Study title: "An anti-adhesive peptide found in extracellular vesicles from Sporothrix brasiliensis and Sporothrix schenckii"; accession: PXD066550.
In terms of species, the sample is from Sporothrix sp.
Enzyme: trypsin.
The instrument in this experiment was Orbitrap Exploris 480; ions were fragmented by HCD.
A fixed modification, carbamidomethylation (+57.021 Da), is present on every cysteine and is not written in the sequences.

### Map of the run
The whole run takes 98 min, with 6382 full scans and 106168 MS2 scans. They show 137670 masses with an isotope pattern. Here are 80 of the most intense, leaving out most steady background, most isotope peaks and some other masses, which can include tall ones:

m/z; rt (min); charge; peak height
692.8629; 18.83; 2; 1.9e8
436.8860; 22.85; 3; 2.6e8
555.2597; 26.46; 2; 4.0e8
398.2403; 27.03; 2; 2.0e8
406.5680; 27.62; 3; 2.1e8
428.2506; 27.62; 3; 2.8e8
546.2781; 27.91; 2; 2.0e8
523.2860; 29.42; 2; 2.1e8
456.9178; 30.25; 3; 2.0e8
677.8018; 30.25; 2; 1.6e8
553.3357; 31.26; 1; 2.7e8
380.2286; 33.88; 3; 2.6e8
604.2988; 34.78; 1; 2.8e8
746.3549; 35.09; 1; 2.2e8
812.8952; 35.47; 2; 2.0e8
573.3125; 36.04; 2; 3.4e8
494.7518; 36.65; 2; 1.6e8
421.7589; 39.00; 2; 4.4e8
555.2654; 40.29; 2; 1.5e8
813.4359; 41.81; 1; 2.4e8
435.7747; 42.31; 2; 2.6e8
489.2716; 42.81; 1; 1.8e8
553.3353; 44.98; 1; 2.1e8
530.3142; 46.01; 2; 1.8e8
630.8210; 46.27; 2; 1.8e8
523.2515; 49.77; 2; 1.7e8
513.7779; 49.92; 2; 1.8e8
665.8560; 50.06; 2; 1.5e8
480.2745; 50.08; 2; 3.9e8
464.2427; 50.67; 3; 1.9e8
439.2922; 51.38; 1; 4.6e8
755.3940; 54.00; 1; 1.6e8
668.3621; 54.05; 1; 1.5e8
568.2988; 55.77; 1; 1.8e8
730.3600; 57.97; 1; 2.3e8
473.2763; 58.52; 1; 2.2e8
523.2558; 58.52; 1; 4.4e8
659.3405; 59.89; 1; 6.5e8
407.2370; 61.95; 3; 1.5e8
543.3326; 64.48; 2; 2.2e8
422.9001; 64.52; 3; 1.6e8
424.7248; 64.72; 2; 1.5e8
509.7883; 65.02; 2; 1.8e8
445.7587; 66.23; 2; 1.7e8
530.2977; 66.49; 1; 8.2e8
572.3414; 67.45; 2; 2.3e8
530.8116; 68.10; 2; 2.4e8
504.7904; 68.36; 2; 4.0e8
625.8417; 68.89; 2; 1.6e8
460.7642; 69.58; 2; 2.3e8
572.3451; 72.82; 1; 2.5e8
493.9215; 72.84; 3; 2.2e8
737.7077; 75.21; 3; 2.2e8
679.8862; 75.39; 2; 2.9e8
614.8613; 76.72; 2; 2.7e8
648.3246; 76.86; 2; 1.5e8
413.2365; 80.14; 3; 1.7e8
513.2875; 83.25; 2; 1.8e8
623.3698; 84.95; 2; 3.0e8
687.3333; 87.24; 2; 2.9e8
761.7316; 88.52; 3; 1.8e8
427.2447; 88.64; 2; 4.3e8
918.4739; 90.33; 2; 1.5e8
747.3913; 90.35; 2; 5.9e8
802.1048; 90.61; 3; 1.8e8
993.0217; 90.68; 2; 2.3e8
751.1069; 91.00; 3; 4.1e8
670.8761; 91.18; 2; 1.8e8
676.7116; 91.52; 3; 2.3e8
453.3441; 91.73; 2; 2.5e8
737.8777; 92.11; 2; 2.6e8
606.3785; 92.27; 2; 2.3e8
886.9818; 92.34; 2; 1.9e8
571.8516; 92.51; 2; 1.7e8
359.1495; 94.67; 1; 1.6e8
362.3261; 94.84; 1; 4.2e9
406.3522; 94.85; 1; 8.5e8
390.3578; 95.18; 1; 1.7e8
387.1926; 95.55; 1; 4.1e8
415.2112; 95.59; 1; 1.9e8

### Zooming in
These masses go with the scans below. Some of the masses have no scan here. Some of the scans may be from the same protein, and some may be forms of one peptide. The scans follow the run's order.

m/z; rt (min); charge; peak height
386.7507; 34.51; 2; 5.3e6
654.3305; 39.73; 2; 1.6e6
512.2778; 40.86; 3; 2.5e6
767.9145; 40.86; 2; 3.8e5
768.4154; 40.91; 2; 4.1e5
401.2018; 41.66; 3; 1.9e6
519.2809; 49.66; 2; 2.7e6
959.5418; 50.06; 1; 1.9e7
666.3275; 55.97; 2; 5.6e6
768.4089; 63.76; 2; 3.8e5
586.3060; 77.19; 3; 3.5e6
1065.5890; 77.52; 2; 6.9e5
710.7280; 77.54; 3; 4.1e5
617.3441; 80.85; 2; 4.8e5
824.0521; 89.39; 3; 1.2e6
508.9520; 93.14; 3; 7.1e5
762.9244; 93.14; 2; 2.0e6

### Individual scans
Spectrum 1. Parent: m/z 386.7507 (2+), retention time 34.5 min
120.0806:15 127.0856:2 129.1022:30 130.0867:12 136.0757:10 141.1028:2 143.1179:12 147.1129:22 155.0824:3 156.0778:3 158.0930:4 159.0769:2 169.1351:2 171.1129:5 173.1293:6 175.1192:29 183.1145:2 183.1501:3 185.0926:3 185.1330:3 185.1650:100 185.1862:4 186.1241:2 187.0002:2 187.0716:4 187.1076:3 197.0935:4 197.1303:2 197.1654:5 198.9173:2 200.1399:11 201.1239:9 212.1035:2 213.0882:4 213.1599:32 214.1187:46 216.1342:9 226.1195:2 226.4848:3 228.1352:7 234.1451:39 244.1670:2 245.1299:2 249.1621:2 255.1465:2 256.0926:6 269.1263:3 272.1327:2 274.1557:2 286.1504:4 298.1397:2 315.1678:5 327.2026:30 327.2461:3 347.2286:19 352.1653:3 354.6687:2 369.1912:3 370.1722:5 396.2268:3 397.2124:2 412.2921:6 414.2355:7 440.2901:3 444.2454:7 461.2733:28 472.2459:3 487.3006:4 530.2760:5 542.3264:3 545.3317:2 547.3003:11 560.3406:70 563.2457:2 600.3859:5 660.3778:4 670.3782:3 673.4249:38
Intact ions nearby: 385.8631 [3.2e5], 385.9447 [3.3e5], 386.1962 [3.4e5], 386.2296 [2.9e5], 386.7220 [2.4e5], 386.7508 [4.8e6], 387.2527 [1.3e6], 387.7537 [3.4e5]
Best hit: VLVNISK
Estimated confidence: 0.95
Matched peaks:
ion	m/z
y1	147.11
y2	234.15
y3	347.23
y4	461.27
y5	560.34
y6	673.42
b2	213.16
y1-H2O	129.10
y1-NH3	130.09
y2-H2O	216.13
y4-NH3	444.25
y5-H2O	542.33
a2	185.17
internal IS-CO	173.13
internal IS-H2O	183.11
internal VN-CO	186.12
internal NI-CO	200.14
internal IS	201.12
internal VN	214.12
internal NI	228.14
internal NIS	315.17
internal LVN	327.20
internal VNIS	414.24
internal LVNI	440.29

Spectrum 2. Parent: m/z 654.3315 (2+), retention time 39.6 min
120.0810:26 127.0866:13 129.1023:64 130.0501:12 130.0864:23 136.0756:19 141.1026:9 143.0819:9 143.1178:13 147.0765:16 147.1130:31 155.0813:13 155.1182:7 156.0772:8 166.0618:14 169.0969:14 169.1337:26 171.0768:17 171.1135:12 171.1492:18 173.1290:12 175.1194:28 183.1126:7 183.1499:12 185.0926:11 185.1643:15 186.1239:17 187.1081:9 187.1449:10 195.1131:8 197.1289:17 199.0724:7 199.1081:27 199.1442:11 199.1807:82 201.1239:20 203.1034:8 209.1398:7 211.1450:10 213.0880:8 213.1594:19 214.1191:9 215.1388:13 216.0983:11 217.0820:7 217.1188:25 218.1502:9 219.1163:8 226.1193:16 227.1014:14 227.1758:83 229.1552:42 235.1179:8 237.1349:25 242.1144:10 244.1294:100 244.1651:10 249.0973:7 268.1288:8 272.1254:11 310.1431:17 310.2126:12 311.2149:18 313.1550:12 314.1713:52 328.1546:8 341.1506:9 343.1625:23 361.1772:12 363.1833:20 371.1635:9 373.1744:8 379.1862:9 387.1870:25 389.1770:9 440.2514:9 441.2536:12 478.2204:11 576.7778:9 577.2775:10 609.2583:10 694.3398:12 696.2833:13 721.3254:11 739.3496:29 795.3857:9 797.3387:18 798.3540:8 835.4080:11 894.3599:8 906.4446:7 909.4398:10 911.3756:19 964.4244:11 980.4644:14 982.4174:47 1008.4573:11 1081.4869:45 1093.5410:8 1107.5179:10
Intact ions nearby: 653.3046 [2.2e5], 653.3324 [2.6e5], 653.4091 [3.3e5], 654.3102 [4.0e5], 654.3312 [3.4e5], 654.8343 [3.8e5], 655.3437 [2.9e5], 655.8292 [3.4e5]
Best hit: ILVANTSMDTDK
Estimated confidence: 0.99
Matched peaks:
ion	m/z
y1	147.11
y3	363.18
y4	478.22
y5	609.26
y6	696.28
y7	797.34
y8	911.38
y9	982.42
y10	1081.49
b2	227.18
y1-H2O	129.10
y1-NH3	130.09
y2-H2O	244.13
y8-NH3	894.36
a2	199.18

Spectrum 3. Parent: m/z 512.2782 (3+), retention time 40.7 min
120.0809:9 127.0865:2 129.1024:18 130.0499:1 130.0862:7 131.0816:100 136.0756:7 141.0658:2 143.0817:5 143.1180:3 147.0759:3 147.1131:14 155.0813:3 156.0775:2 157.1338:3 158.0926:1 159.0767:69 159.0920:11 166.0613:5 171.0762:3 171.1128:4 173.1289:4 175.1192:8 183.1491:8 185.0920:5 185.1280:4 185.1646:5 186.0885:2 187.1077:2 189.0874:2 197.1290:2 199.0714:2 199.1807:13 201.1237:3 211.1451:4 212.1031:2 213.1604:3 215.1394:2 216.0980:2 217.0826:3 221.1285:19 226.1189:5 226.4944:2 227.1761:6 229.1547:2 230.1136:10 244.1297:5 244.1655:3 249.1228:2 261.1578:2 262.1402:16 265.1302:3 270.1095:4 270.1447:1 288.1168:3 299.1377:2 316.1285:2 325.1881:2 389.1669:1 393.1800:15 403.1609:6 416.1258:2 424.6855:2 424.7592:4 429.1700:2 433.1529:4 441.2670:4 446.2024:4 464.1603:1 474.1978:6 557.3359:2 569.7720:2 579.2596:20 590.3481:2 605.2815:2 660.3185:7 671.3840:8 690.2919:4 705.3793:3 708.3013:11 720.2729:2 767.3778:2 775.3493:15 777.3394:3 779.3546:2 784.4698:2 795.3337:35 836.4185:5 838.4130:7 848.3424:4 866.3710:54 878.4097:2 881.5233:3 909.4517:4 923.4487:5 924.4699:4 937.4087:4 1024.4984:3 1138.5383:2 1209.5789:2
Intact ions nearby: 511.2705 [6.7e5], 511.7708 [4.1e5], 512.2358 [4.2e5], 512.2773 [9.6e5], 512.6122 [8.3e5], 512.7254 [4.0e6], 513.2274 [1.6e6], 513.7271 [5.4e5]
Against scan 2, the neutral mass is about 227.16 Da heavier. Shared peaks include that scan's b2 and y1. Shifted by that mass: scan 2's y3 to 590.35 (y5 here), y4 to 705.38 (y6 here), y5 to 836.42 (y7 here), y6 to 923.45 (y8 here), y7 to 1024.50 (y9 here).
Best hit: ILVANTSMDTDKVK
Estimated confidence: 0.90
Matched peaks:
ion	m/z
y1	147.11
y5	590.35
y6	705.38
y7	836.42
y8	923.45
y9	1024.50
y10	1138.54
y10++	569.77
y11	1209.58
b2	227.18
y1-H2O	129.10
y1-NH3	130.09
y2-NH3	229.15
a2	199.18
Likely also present: SAASEWMDK (2+, m/z 512.72): b2 159.08, b3 230.11, y2 262.14, y3 393.18, y4 579.26, y5 708.30, y6 795.33, y7 866.37, y8 937.41

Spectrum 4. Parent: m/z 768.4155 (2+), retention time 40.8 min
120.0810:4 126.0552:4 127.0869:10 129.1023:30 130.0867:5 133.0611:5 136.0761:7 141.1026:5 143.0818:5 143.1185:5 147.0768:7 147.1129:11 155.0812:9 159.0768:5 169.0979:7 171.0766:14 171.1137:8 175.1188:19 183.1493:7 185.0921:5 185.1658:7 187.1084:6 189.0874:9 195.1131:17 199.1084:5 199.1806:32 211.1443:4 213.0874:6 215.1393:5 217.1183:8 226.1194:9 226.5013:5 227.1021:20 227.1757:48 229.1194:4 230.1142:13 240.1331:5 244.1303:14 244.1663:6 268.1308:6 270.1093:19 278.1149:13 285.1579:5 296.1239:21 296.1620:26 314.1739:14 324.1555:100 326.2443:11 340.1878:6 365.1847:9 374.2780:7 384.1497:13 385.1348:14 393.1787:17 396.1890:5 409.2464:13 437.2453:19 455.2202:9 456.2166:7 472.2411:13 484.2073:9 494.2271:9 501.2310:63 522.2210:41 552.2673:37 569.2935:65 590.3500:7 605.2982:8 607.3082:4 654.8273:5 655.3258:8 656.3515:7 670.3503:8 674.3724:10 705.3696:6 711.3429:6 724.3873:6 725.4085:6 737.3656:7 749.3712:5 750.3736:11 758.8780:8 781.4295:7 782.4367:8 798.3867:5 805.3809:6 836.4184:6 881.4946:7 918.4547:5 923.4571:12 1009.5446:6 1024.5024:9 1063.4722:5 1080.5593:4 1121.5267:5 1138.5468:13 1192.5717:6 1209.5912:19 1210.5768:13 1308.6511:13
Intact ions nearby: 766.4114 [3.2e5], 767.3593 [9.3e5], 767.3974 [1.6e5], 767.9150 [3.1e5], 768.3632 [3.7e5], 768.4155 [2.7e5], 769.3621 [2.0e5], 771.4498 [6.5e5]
Best hit: ILVANTSMDTDKVK isolated at M+1
Estimated confidence: 0.99
Matched peaks:
ion	m/z
y1	147.11
y3	374.28
y5	590.35
y6	705.37
y7	836.42
y8	923.46
y9	1024.50
y10	1138.55
y11	1209.59
y11++	605.30
y12	1308.65
y12++	654.83
b2	227.18
b3	326.24
y1-H2O	129.10
y1-NH3	130.09
y10-NH3	1121.53
y11-NH3	1192.57
a2	199.18
y12++ M+1	655.33

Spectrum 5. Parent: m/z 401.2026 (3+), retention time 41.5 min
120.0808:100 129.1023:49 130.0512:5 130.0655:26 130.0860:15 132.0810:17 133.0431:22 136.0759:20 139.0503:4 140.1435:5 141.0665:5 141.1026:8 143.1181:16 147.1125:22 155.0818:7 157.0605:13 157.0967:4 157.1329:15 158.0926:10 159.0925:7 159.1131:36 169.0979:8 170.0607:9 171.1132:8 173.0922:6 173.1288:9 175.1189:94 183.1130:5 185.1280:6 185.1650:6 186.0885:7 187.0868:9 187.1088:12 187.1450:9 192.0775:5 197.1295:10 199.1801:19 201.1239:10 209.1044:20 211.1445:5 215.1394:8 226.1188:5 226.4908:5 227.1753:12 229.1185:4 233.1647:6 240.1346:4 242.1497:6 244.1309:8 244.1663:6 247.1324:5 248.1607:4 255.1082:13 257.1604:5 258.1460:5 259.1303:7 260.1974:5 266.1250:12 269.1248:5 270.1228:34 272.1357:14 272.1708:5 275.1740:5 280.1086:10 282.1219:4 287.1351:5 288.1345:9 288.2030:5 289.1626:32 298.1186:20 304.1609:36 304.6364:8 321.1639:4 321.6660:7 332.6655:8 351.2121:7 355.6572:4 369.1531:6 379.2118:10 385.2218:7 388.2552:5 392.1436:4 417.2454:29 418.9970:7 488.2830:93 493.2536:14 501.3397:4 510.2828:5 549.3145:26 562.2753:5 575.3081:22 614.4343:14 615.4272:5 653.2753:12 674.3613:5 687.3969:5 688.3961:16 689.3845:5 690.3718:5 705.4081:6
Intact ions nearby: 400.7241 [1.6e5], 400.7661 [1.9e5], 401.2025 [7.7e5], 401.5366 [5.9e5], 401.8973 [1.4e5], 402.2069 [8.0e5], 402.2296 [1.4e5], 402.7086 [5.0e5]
Best hit: AHGINCFINR
Estimated confidence: 0.99
Matched peaks:
ion	m/z
y1	175.12
y2	289.16
y4	549.31
b2	209.10
b3	266.13
b4	379.21
b5	493.25
b5++	247.13
b6	653.28
y1-NH3	158.09
y2-NH3	272.14
y3-NH3	385.22
a4	351.21
imm F	120.08
imm C(cam)	133.04

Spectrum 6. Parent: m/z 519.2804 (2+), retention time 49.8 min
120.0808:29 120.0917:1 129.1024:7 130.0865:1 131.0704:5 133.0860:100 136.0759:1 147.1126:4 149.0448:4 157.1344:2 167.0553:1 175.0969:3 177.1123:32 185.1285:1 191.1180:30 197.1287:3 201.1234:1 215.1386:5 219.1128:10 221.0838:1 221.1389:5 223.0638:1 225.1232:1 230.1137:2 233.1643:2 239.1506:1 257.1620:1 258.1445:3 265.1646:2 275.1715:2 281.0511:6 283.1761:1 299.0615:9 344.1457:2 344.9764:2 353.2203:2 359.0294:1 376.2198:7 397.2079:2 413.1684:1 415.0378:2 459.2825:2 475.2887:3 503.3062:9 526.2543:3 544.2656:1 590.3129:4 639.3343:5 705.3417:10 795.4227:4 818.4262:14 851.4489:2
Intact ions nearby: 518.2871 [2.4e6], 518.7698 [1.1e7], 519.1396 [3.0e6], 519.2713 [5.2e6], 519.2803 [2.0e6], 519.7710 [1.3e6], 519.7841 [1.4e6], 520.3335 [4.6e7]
Best hit: ELGVIESYK
Estimated confidence: 0.90
Matched peaks:
ion	m/z
y1	147.11
y3	397.21
y4	526.25
y5	639.33
y7	795.42
y1-H2O	129.10
y1-NH3	130.09
b2-H2O	225.12
a2	215.14
imm Y	136.08
Likely also present: AFLDDVTQK (2+, m/z 518.77): b2 219.11, y2 275.17, y3 376.22, y4 475.29, y5 590.31, y6 705.34, y7 818.43

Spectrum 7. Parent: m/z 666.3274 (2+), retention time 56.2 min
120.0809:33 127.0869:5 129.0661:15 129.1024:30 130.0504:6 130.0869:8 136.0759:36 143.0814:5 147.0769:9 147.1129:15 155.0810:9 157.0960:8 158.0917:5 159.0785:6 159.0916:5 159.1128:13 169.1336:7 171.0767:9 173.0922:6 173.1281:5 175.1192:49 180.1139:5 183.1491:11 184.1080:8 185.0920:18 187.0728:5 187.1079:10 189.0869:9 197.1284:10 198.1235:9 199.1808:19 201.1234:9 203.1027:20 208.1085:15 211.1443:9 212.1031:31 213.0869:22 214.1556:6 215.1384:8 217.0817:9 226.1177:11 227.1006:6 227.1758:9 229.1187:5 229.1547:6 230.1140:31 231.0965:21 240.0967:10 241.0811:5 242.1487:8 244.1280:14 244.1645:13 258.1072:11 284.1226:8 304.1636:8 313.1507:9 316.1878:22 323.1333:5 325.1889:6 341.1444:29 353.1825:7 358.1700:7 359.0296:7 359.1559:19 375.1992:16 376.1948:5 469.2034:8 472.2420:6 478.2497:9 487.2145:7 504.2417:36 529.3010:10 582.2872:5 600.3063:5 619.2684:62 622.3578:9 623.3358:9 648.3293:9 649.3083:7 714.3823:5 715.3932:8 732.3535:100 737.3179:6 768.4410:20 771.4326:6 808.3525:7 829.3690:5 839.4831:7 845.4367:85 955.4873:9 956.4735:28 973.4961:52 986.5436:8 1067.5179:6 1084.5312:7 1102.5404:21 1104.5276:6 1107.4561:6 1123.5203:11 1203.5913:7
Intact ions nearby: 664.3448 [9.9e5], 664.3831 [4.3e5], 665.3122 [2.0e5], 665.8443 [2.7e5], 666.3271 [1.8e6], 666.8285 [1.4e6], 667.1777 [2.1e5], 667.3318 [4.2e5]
Best hit: GATEQLLDEAER
Estimated confidence: 0.99
Matched peaks:
ion	m/z
y1	175.12
y2	304.16
y3	375.20
y4	504.24
y5	619.27
y6	732.35
y7	845.44
y8	973.50
y9	1102.54
y10	1203.59
b2	129.07
b3	230.11
b4	359.16
b5	487.21
y1-NH3	158.09
y3-NH3	358.17
y8-H2O	955.49
y8-NH3	956.47
y8-H2O++	478.25
y9-H2O	1084.53
b3-H2O	212.10
b4-H2O	341.14
b5-H2O	469.20
b6-H2O	582.29
internal AT-H2O	155.08
internal AT	173.09
internal LL-CO	199.18
internal LD-CO	201.12
internal TE-CO	203.10
internal TE-H2O	213.09
internal QL-CO	214.16
internal LL	227.18
internal LD	229.12
internal TE	231.10
internal EQ-H2O	240.10
internal QL	242.15
internal EQ	258.11
internal TEQL	472.24

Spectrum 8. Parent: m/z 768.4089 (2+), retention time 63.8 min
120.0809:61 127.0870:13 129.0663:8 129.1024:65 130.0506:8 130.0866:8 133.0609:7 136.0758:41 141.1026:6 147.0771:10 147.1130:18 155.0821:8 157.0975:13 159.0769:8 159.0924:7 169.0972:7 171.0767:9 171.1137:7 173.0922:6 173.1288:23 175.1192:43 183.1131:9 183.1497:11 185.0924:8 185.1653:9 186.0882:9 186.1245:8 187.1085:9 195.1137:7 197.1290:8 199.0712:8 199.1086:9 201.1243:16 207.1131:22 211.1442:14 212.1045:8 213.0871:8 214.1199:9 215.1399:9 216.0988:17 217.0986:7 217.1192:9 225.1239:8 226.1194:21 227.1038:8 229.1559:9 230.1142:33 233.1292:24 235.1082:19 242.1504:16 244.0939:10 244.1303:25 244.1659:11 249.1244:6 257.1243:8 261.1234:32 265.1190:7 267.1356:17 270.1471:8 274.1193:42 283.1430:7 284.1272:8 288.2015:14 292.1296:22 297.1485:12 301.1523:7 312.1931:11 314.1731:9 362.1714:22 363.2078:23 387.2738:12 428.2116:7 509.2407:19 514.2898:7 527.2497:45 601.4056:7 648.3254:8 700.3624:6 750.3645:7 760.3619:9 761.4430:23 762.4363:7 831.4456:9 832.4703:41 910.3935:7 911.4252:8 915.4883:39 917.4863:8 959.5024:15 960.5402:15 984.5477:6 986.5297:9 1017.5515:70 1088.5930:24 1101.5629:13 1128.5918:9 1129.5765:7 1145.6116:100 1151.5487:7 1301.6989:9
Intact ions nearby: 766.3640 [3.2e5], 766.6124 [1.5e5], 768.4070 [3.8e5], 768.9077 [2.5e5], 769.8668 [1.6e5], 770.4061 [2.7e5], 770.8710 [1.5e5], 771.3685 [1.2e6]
Best hit: FSGVGAGQACTIVLR
Estimated confidence: 0.99
Matched peaks:
ion	m/z
y1	175.12
y2	288.20
y3	387.27
y5	601.41
y6	761.44
y7	832.47
y8	960.54
y9	1017.55
y10	1088.59
y11	1145.61
y13	1301.70
b2	235.11
b3	292.13
y11-NH3	1128.59
b2-H2O	217.10
b3-H2O	274.12
a2	207.11
internal GAG	186.09
internal GVG	214.12
internal SGV-H2O	226.12
internal SGV	244.13
internal AGQ	257.12
internal SGVG	301.15
imm F	120.08

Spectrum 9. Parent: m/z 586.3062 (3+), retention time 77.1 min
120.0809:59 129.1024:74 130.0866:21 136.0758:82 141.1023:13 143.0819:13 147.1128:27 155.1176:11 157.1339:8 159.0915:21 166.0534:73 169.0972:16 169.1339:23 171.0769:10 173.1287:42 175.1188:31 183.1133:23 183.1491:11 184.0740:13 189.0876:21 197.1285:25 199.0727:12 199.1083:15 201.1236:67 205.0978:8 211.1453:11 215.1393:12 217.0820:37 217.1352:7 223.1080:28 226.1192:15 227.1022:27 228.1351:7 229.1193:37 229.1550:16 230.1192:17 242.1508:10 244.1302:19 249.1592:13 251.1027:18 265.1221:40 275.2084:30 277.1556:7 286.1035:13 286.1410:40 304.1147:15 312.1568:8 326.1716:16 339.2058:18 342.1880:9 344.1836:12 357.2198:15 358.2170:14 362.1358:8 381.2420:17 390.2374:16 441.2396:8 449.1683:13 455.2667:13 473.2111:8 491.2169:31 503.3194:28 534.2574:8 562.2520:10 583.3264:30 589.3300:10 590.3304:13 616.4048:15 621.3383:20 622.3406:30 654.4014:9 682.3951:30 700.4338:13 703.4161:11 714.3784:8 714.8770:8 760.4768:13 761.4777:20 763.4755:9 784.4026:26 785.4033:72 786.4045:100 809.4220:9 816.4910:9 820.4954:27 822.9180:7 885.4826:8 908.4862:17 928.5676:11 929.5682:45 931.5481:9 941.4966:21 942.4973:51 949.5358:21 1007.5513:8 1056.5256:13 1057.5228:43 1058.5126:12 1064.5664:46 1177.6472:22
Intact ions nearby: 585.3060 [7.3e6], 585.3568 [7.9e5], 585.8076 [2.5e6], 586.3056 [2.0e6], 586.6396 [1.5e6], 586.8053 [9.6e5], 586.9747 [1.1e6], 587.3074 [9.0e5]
Best hit: LSESYLDEGFILDKK
Estimated confidence: 0.99
Matched peaks:
ion	m/z
y1	147.11
y2	275.21
y3	390.24
y4	503.32
y5	616.40
y6	763.48
y7	820.50
y8	949.54
y9	1064.57
y10	1177.65
y10++	589.33
y12++	714.38
b2	201.12
y1-H2O	129.10
y1-NH3	130.09
b2-H2O	183.11
b3-H2O	312.16
b5-H2O	562.25
a2	173.13
internal SES-H2O	286.10
internal SES	304.11
internal DEGF	449.17
imm F	120.08
imm Y	136.08
y12++ M+1	714.88

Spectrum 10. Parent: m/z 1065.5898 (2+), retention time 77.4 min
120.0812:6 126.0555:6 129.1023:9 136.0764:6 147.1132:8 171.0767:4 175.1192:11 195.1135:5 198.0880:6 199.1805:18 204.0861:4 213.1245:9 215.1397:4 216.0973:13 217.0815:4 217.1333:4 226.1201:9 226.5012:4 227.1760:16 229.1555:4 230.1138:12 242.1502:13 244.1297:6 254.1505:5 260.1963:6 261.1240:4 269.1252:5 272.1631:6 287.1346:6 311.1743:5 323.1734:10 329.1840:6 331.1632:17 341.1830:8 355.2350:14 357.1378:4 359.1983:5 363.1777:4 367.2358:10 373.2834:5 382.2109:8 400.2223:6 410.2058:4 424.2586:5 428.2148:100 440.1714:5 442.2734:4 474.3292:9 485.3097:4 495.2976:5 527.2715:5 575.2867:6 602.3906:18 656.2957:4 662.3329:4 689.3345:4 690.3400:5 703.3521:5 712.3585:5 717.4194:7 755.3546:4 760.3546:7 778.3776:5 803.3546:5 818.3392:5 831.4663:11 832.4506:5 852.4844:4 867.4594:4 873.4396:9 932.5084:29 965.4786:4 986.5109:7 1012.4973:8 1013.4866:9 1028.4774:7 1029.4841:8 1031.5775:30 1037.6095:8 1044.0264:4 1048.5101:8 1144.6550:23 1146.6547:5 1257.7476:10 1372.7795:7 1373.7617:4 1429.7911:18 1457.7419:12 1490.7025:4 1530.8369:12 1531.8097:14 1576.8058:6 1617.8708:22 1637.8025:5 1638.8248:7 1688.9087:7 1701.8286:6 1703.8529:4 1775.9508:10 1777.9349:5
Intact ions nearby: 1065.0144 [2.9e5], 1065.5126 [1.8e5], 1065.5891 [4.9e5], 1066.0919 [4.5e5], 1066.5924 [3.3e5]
Best hit: ILQSASTGDIIVTNDGATILK
Estimated confidence: 0.99
Matched peaks:
ion	m/z
y1	147.11
y2	260.20
y3	373.28
y4	474.33
y6	602.39
y7	717.42
y8	831.47
y9	932.51
y10	1031.58
y11	1144.66
y12	1257.75
y13	1372.78
y14	1429.79
y15	1530.84
y16	1617.87
y17	1688.91
y18	1775.95
b2	227.18
b3	355.24
b4	442.27
b9	873.44
b10	986.51
y1-H2O	129.10
b4-H2O	424.26
b5-H2O	495.30
b17-H2O	1638.82
a2	199.18
internal GAT	230.11
internal QSA-H2O	269.13
internal QSA	287.13
internal LQS-H2O	311.17
internal LQS	329.18
internal LQSA	400.22

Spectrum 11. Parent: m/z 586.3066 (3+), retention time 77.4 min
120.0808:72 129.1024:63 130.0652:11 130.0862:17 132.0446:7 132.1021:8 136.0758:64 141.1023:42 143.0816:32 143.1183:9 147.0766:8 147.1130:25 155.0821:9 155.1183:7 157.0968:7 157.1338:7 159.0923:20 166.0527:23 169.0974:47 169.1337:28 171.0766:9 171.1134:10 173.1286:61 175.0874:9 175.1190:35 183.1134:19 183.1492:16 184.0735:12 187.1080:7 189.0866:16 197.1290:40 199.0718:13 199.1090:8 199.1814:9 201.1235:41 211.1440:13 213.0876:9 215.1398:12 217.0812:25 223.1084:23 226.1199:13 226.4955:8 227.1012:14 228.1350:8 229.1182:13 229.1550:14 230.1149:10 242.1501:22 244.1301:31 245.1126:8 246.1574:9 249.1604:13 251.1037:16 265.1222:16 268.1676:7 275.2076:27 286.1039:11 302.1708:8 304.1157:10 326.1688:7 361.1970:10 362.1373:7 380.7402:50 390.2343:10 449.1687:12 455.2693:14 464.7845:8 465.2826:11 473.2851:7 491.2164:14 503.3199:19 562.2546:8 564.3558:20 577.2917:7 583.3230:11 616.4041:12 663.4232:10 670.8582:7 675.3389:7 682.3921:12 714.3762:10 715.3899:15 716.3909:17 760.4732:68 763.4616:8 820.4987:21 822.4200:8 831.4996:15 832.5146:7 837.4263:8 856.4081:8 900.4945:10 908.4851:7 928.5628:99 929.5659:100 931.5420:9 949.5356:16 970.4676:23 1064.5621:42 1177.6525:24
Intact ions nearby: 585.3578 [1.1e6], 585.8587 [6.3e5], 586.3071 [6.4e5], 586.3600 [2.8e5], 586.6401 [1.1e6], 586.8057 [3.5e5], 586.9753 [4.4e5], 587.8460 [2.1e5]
The same precursor as scan 9 and at about the same time. The peaks in common include that scan's y3, y4, y5, y7, y8, y9, y10 and y12++.
Best hit: LSESYLDEGFILDKK
Estimated confidence: 0.99
Matched peaks:
ion	m/z
y1	147.11
y2	275.21
y3	390.23
y4	503.32
y5	616.40
y7	820.50
y8	949.54
y9	1064.56
y10	1177.65
y11++	670.86
y12++	714.38
y14++	822.42
b2	201.12
y1-H2O	129.10
y1-NH3	130.09
y3-NH3++	187.11
b2-H2O	183.11
b5-H2O	562.25
b6-H2O	675.34
a2	173.13
a3	302.17
internal SES-H2O	286.10
internal SES	304.12
internal DEGF	449.17
imm F	120.08
imm Y	136.08

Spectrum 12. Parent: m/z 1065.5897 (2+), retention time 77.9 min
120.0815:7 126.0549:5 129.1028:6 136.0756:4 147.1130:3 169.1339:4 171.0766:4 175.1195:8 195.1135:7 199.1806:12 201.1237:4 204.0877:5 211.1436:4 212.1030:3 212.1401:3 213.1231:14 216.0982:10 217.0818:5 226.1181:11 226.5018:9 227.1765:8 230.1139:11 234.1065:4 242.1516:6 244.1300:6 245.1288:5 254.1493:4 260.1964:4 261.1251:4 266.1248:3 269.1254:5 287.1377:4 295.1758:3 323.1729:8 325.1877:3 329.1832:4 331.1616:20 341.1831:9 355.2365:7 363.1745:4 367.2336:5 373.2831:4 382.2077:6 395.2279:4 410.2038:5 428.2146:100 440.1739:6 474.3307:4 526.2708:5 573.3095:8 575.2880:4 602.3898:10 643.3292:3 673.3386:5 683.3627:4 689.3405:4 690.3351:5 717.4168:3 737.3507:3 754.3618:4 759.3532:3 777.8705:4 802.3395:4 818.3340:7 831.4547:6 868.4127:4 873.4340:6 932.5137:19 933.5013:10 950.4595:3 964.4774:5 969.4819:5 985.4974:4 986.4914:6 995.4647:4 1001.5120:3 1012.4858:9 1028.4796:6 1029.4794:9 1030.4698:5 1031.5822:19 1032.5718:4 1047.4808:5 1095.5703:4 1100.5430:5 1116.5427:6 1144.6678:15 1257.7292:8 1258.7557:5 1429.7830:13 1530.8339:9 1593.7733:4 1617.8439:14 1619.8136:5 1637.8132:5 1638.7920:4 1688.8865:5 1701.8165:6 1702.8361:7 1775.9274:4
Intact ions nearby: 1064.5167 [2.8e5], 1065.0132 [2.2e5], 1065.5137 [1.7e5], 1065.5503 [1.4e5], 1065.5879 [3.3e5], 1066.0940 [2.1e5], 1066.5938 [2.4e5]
The same precursor as scan 10. Recurring here: that scan's y10, y11, y12, y14, y15, y16, y17 and y18.
Best hit: ILQSASTGDIIVTNDGATILK
Estimated confidence: 0.99
Matched peaks:
ion	m/z
y1	147.11
y2	260.20
y3	373.28
y4	474.33
y6	602.39
y7	717.42
y8	831.45
y9	932.51
y10	1031.58
y11	1144.67
y12	1257.73
y14	1429.78
y15	1530.83
y16	1617.84
y17	1688.89
y18	1775.93
b2	227.18
b3	355.24
b9	873.43
y1-H2O	129.10
b7-H2O	683.36
b10-NH3	969.48
a2	199.18
internal GAT-H2O	212.10
internal GAT	230.11
internal QSA-H2O	269.13
internal QSA	287.14
internal LQS	329.18

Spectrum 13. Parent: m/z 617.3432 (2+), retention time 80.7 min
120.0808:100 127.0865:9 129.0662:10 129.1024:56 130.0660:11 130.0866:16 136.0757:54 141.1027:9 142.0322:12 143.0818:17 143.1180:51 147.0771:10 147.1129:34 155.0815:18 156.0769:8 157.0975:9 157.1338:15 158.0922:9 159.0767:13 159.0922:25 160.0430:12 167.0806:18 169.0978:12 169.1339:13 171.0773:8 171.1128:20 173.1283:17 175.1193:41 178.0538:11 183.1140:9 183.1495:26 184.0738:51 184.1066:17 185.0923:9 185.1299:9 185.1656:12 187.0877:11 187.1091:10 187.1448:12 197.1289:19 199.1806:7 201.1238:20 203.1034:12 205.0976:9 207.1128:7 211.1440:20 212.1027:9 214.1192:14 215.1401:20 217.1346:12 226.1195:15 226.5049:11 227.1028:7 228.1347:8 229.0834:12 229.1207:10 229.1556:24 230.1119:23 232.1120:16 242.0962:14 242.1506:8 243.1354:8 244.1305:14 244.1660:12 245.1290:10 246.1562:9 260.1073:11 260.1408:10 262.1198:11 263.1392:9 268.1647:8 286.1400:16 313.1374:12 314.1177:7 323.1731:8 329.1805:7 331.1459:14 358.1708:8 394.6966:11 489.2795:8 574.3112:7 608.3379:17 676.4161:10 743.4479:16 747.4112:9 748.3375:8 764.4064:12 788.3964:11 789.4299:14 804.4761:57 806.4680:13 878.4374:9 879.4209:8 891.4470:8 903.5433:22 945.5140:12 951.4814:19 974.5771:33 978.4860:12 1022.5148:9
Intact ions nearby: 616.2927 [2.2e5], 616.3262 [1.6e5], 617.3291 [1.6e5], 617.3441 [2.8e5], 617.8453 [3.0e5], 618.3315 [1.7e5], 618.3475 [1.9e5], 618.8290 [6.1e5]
Best hit: QMAVGAFAVALR
Estimated confidence: 0.90
Matched peaks:
ion	m/z
y1	175.12
y6	676.42
y8	804.48
y9	903.54
y10	974.58
b2	260.11
b3	331.15
y1-NH3	158.09
b2-H2O	242.10
b3-H2O	313.14
b3-NH3	314.12
a2	232.11
precursor-H2O++	608.34
internal AVG	228.13
internal AVA	242.15
imm F	120.08

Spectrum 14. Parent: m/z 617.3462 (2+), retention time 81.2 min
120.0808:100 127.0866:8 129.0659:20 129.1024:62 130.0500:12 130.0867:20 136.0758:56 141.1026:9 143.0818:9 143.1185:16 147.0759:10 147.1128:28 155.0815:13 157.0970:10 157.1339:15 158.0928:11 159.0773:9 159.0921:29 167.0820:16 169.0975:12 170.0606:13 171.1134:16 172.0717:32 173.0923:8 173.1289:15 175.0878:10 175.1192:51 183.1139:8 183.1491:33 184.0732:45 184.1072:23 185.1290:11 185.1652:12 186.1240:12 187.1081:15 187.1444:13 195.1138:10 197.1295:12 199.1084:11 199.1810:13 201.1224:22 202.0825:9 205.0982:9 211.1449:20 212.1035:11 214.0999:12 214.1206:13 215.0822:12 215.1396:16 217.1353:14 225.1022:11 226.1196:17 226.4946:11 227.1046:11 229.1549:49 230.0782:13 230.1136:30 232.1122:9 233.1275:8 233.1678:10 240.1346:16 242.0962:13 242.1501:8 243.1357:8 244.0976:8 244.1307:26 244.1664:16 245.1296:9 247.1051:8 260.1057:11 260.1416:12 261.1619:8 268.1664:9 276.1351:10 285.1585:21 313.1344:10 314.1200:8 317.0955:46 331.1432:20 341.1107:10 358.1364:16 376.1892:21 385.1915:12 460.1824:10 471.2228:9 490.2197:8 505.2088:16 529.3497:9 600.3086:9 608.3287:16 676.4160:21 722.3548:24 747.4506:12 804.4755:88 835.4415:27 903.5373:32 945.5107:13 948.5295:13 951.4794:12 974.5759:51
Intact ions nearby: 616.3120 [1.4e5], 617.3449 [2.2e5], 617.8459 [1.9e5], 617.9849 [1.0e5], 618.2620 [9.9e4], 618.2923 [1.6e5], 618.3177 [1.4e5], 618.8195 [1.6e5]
Same precursor as scan 13. The peaks in common include scan 13's b2, b3, y1, y6, y8, y9 and y10.
Best hit: QMAVGAFAVALR
Estimated confidence: 0.99
Matched peaks:
ion	m/z
y1	175.12
y5	529.35
y6	676.42
y7	747.45
y8	804.48
y9	903.54
y10	974.58
b2	260.11
b3	331.14
y1-NH3	158.09
b2-H2O	242.10
b3-H2O	313.13
b3-NH3	314.12
a2	232.11
precursor-H2O++	608.33
internal AVA	242.15
internal GAF	276.14
imm F	120.08

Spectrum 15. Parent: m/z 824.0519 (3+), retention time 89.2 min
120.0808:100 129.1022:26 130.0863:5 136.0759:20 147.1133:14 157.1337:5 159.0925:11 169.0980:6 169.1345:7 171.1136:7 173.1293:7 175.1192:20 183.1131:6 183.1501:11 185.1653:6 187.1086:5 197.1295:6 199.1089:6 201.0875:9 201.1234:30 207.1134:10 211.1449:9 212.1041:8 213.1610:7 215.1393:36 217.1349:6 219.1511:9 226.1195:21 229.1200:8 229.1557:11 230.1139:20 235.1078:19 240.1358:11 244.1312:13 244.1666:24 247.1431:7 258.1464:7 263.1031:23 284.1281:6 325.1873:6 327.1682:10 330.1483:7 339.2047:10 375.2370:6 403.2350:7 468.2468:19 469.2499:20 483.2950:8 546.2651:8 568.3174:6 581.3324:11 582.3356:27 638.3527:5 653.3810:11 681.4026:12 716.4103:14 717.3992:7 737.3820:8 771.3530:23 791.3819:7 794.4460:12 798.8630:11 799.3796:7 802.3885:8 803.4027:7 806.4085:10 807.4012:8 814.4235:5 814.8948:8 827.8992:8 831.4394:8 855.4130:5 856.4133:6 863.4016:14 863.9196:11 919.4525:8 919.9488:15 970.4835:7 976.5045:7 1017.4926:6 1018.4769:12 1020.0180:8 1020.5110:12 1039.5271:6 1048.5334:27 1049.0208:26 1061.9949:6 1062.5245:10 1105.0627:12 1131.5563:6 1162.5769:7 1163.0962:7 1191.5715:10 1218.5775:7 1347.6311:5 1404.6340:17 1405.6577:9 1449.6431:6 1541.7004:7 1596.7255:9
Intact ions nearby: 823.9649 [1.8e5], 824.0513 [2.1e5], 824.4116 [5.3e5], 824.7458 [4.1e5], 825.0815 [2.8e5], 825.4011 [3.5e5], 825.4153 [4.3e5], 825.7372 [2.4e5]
Best hit: (ac)-ASFSPTQIFEEGTTEEKGENAR
Estimated confidence: 0.90
Matched peaks:
ion	m/z
y1	175.12
y5	546.27
y7	803.40
y11	1191.57
y13	1449.64
y14	1596.73
y14++	798.86
y15++	855.41
y18++	1018.48
y19++	1061.99
b2	201.09
b3-H2O	330.15
b8-H2O	856.41
imm F	120.08
Likely also present: FDLGSLLALHGESGGGEDGQKVER (3+, m/z 824.41): b2 263.10, y6 716.41, y7 831.44, y9 1017.49, y12 1218.58, y14 1404.63, y15 1541.70

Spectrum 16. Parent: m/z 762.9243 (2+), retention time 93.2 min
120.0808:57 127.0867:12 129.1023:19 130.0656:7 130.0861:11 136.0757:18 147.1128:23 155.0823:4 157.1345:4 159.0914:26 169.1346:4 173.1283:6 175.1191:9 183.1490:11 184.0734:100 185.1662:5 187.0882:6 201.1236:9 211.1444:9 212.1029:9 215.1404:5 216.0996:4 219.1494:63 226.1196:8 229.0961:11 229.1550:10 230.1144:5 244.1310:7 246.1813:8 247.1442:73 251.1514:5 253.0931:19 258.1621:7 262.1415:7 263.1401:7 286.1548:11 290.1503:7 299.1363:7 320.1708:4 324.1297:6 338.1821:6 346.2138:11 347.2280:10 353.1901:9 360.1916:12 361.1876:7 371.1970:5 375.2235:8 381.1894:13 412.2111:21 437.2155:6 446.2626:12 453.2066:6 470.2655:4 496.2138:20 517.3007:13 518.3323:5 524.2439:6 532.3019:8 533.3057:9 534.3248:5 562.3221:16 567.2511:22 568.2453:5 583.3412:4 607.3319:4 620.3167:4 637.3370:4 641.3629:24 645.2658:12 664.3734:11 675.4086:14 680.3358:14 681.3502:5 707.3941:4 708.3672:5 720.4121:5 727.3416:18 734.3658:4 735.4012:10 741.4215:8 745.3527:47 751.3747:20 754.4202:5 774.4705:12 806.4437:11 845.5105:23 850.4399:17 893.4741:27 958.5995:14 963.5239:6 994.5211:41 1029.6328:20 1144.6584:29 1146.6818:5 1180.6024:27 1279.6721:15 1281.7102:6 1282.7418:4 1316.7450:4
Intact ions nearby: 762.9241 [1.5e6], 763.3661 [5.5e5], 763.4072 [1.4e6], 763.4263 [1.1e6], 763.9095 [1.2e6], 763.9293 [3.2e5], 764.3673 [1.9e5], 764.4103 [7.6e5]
Best hit: (carb)-SLHDALAVLSQTVK
Estimated confidence: 0.85
Matched peaks:
ion	m/z
y1	147.11
y2	246.18
y3	347.23
y5	562.32
y6	675.41
y7	774.47
y8	845.51
y9	958.60
y10	1029.63
y11	1144.66
y12	1281.71
y12++	641.36
b2	244.13
b3	381.19
b4	496.21
b5	567.25
b6	680.34
b7	751.37
b8	850.44
b9	963.52
b12	1279.67
y1-H2O	129.10
y1-NH3	130.09
y2-NH3	229.16
b2-H2O	226.12
b13-NH3++	681.35
a3	353.19
precursor-NH3++	754.42
internal HDA	324.13
internal LHDA	437.22

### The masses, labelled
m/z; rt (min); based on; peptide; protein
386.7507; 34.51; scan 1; VLVNISK; CCT2
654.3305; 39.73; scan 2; ILVANTSMDTDK; CCT2
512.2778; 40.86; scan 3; ILVANTSMDTDKVK; CCT2
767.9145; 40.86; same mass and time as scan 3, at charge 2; ILVANTSMDTDKVK; CCT2
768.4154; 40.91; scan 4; ILVANTSMDTDKVK isolated at M+1; CCT2
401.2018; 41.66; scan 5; AHGINCFINR; CCT2
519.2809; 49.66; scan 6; ELGVIESYK; CCT2
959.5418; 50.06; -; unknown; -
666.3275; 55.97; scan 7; GATEQLLDEAER; CCT2
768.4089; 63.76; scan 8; FSGVGAGQACTIVLR; CCT2
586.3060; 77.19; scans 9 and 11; LSESYLDEGFILDKK; CCT2
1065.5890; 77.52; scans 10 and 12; ILQSASTGDIIVTNDGATILK; CCT2
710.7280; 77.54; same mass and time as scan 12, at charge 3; ILQSASTGDIIVTNDGATILK; CCT2
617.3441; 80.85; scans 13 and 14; QMAVGAFAVALR; CCT2
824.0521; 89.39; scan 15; (ac)-ASFSPTQIFEEGTTEEKGENAR; CCT2
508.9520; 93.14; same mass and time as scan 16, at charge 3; (carb)-SLHDALAVLSQTVK; CCT2
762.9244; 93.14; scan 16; (carb)-SLHDALAVLSQTVK; CCT2

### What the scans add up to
- Scans 1, 2, 3, 4, 5, 6, 7, 8, 9, 10, 11, 12, 13, 14, 15 and 16: 12 peptides of CCT-beta (CCT2, A0ABP0CBU5, Sporothrix eucalyptigena). These scans cover residues 2-23, 49-69, 80-86, 206-220, 234-247, 281-290, 359-399, 430-441 and 489-497 of its 530 residues.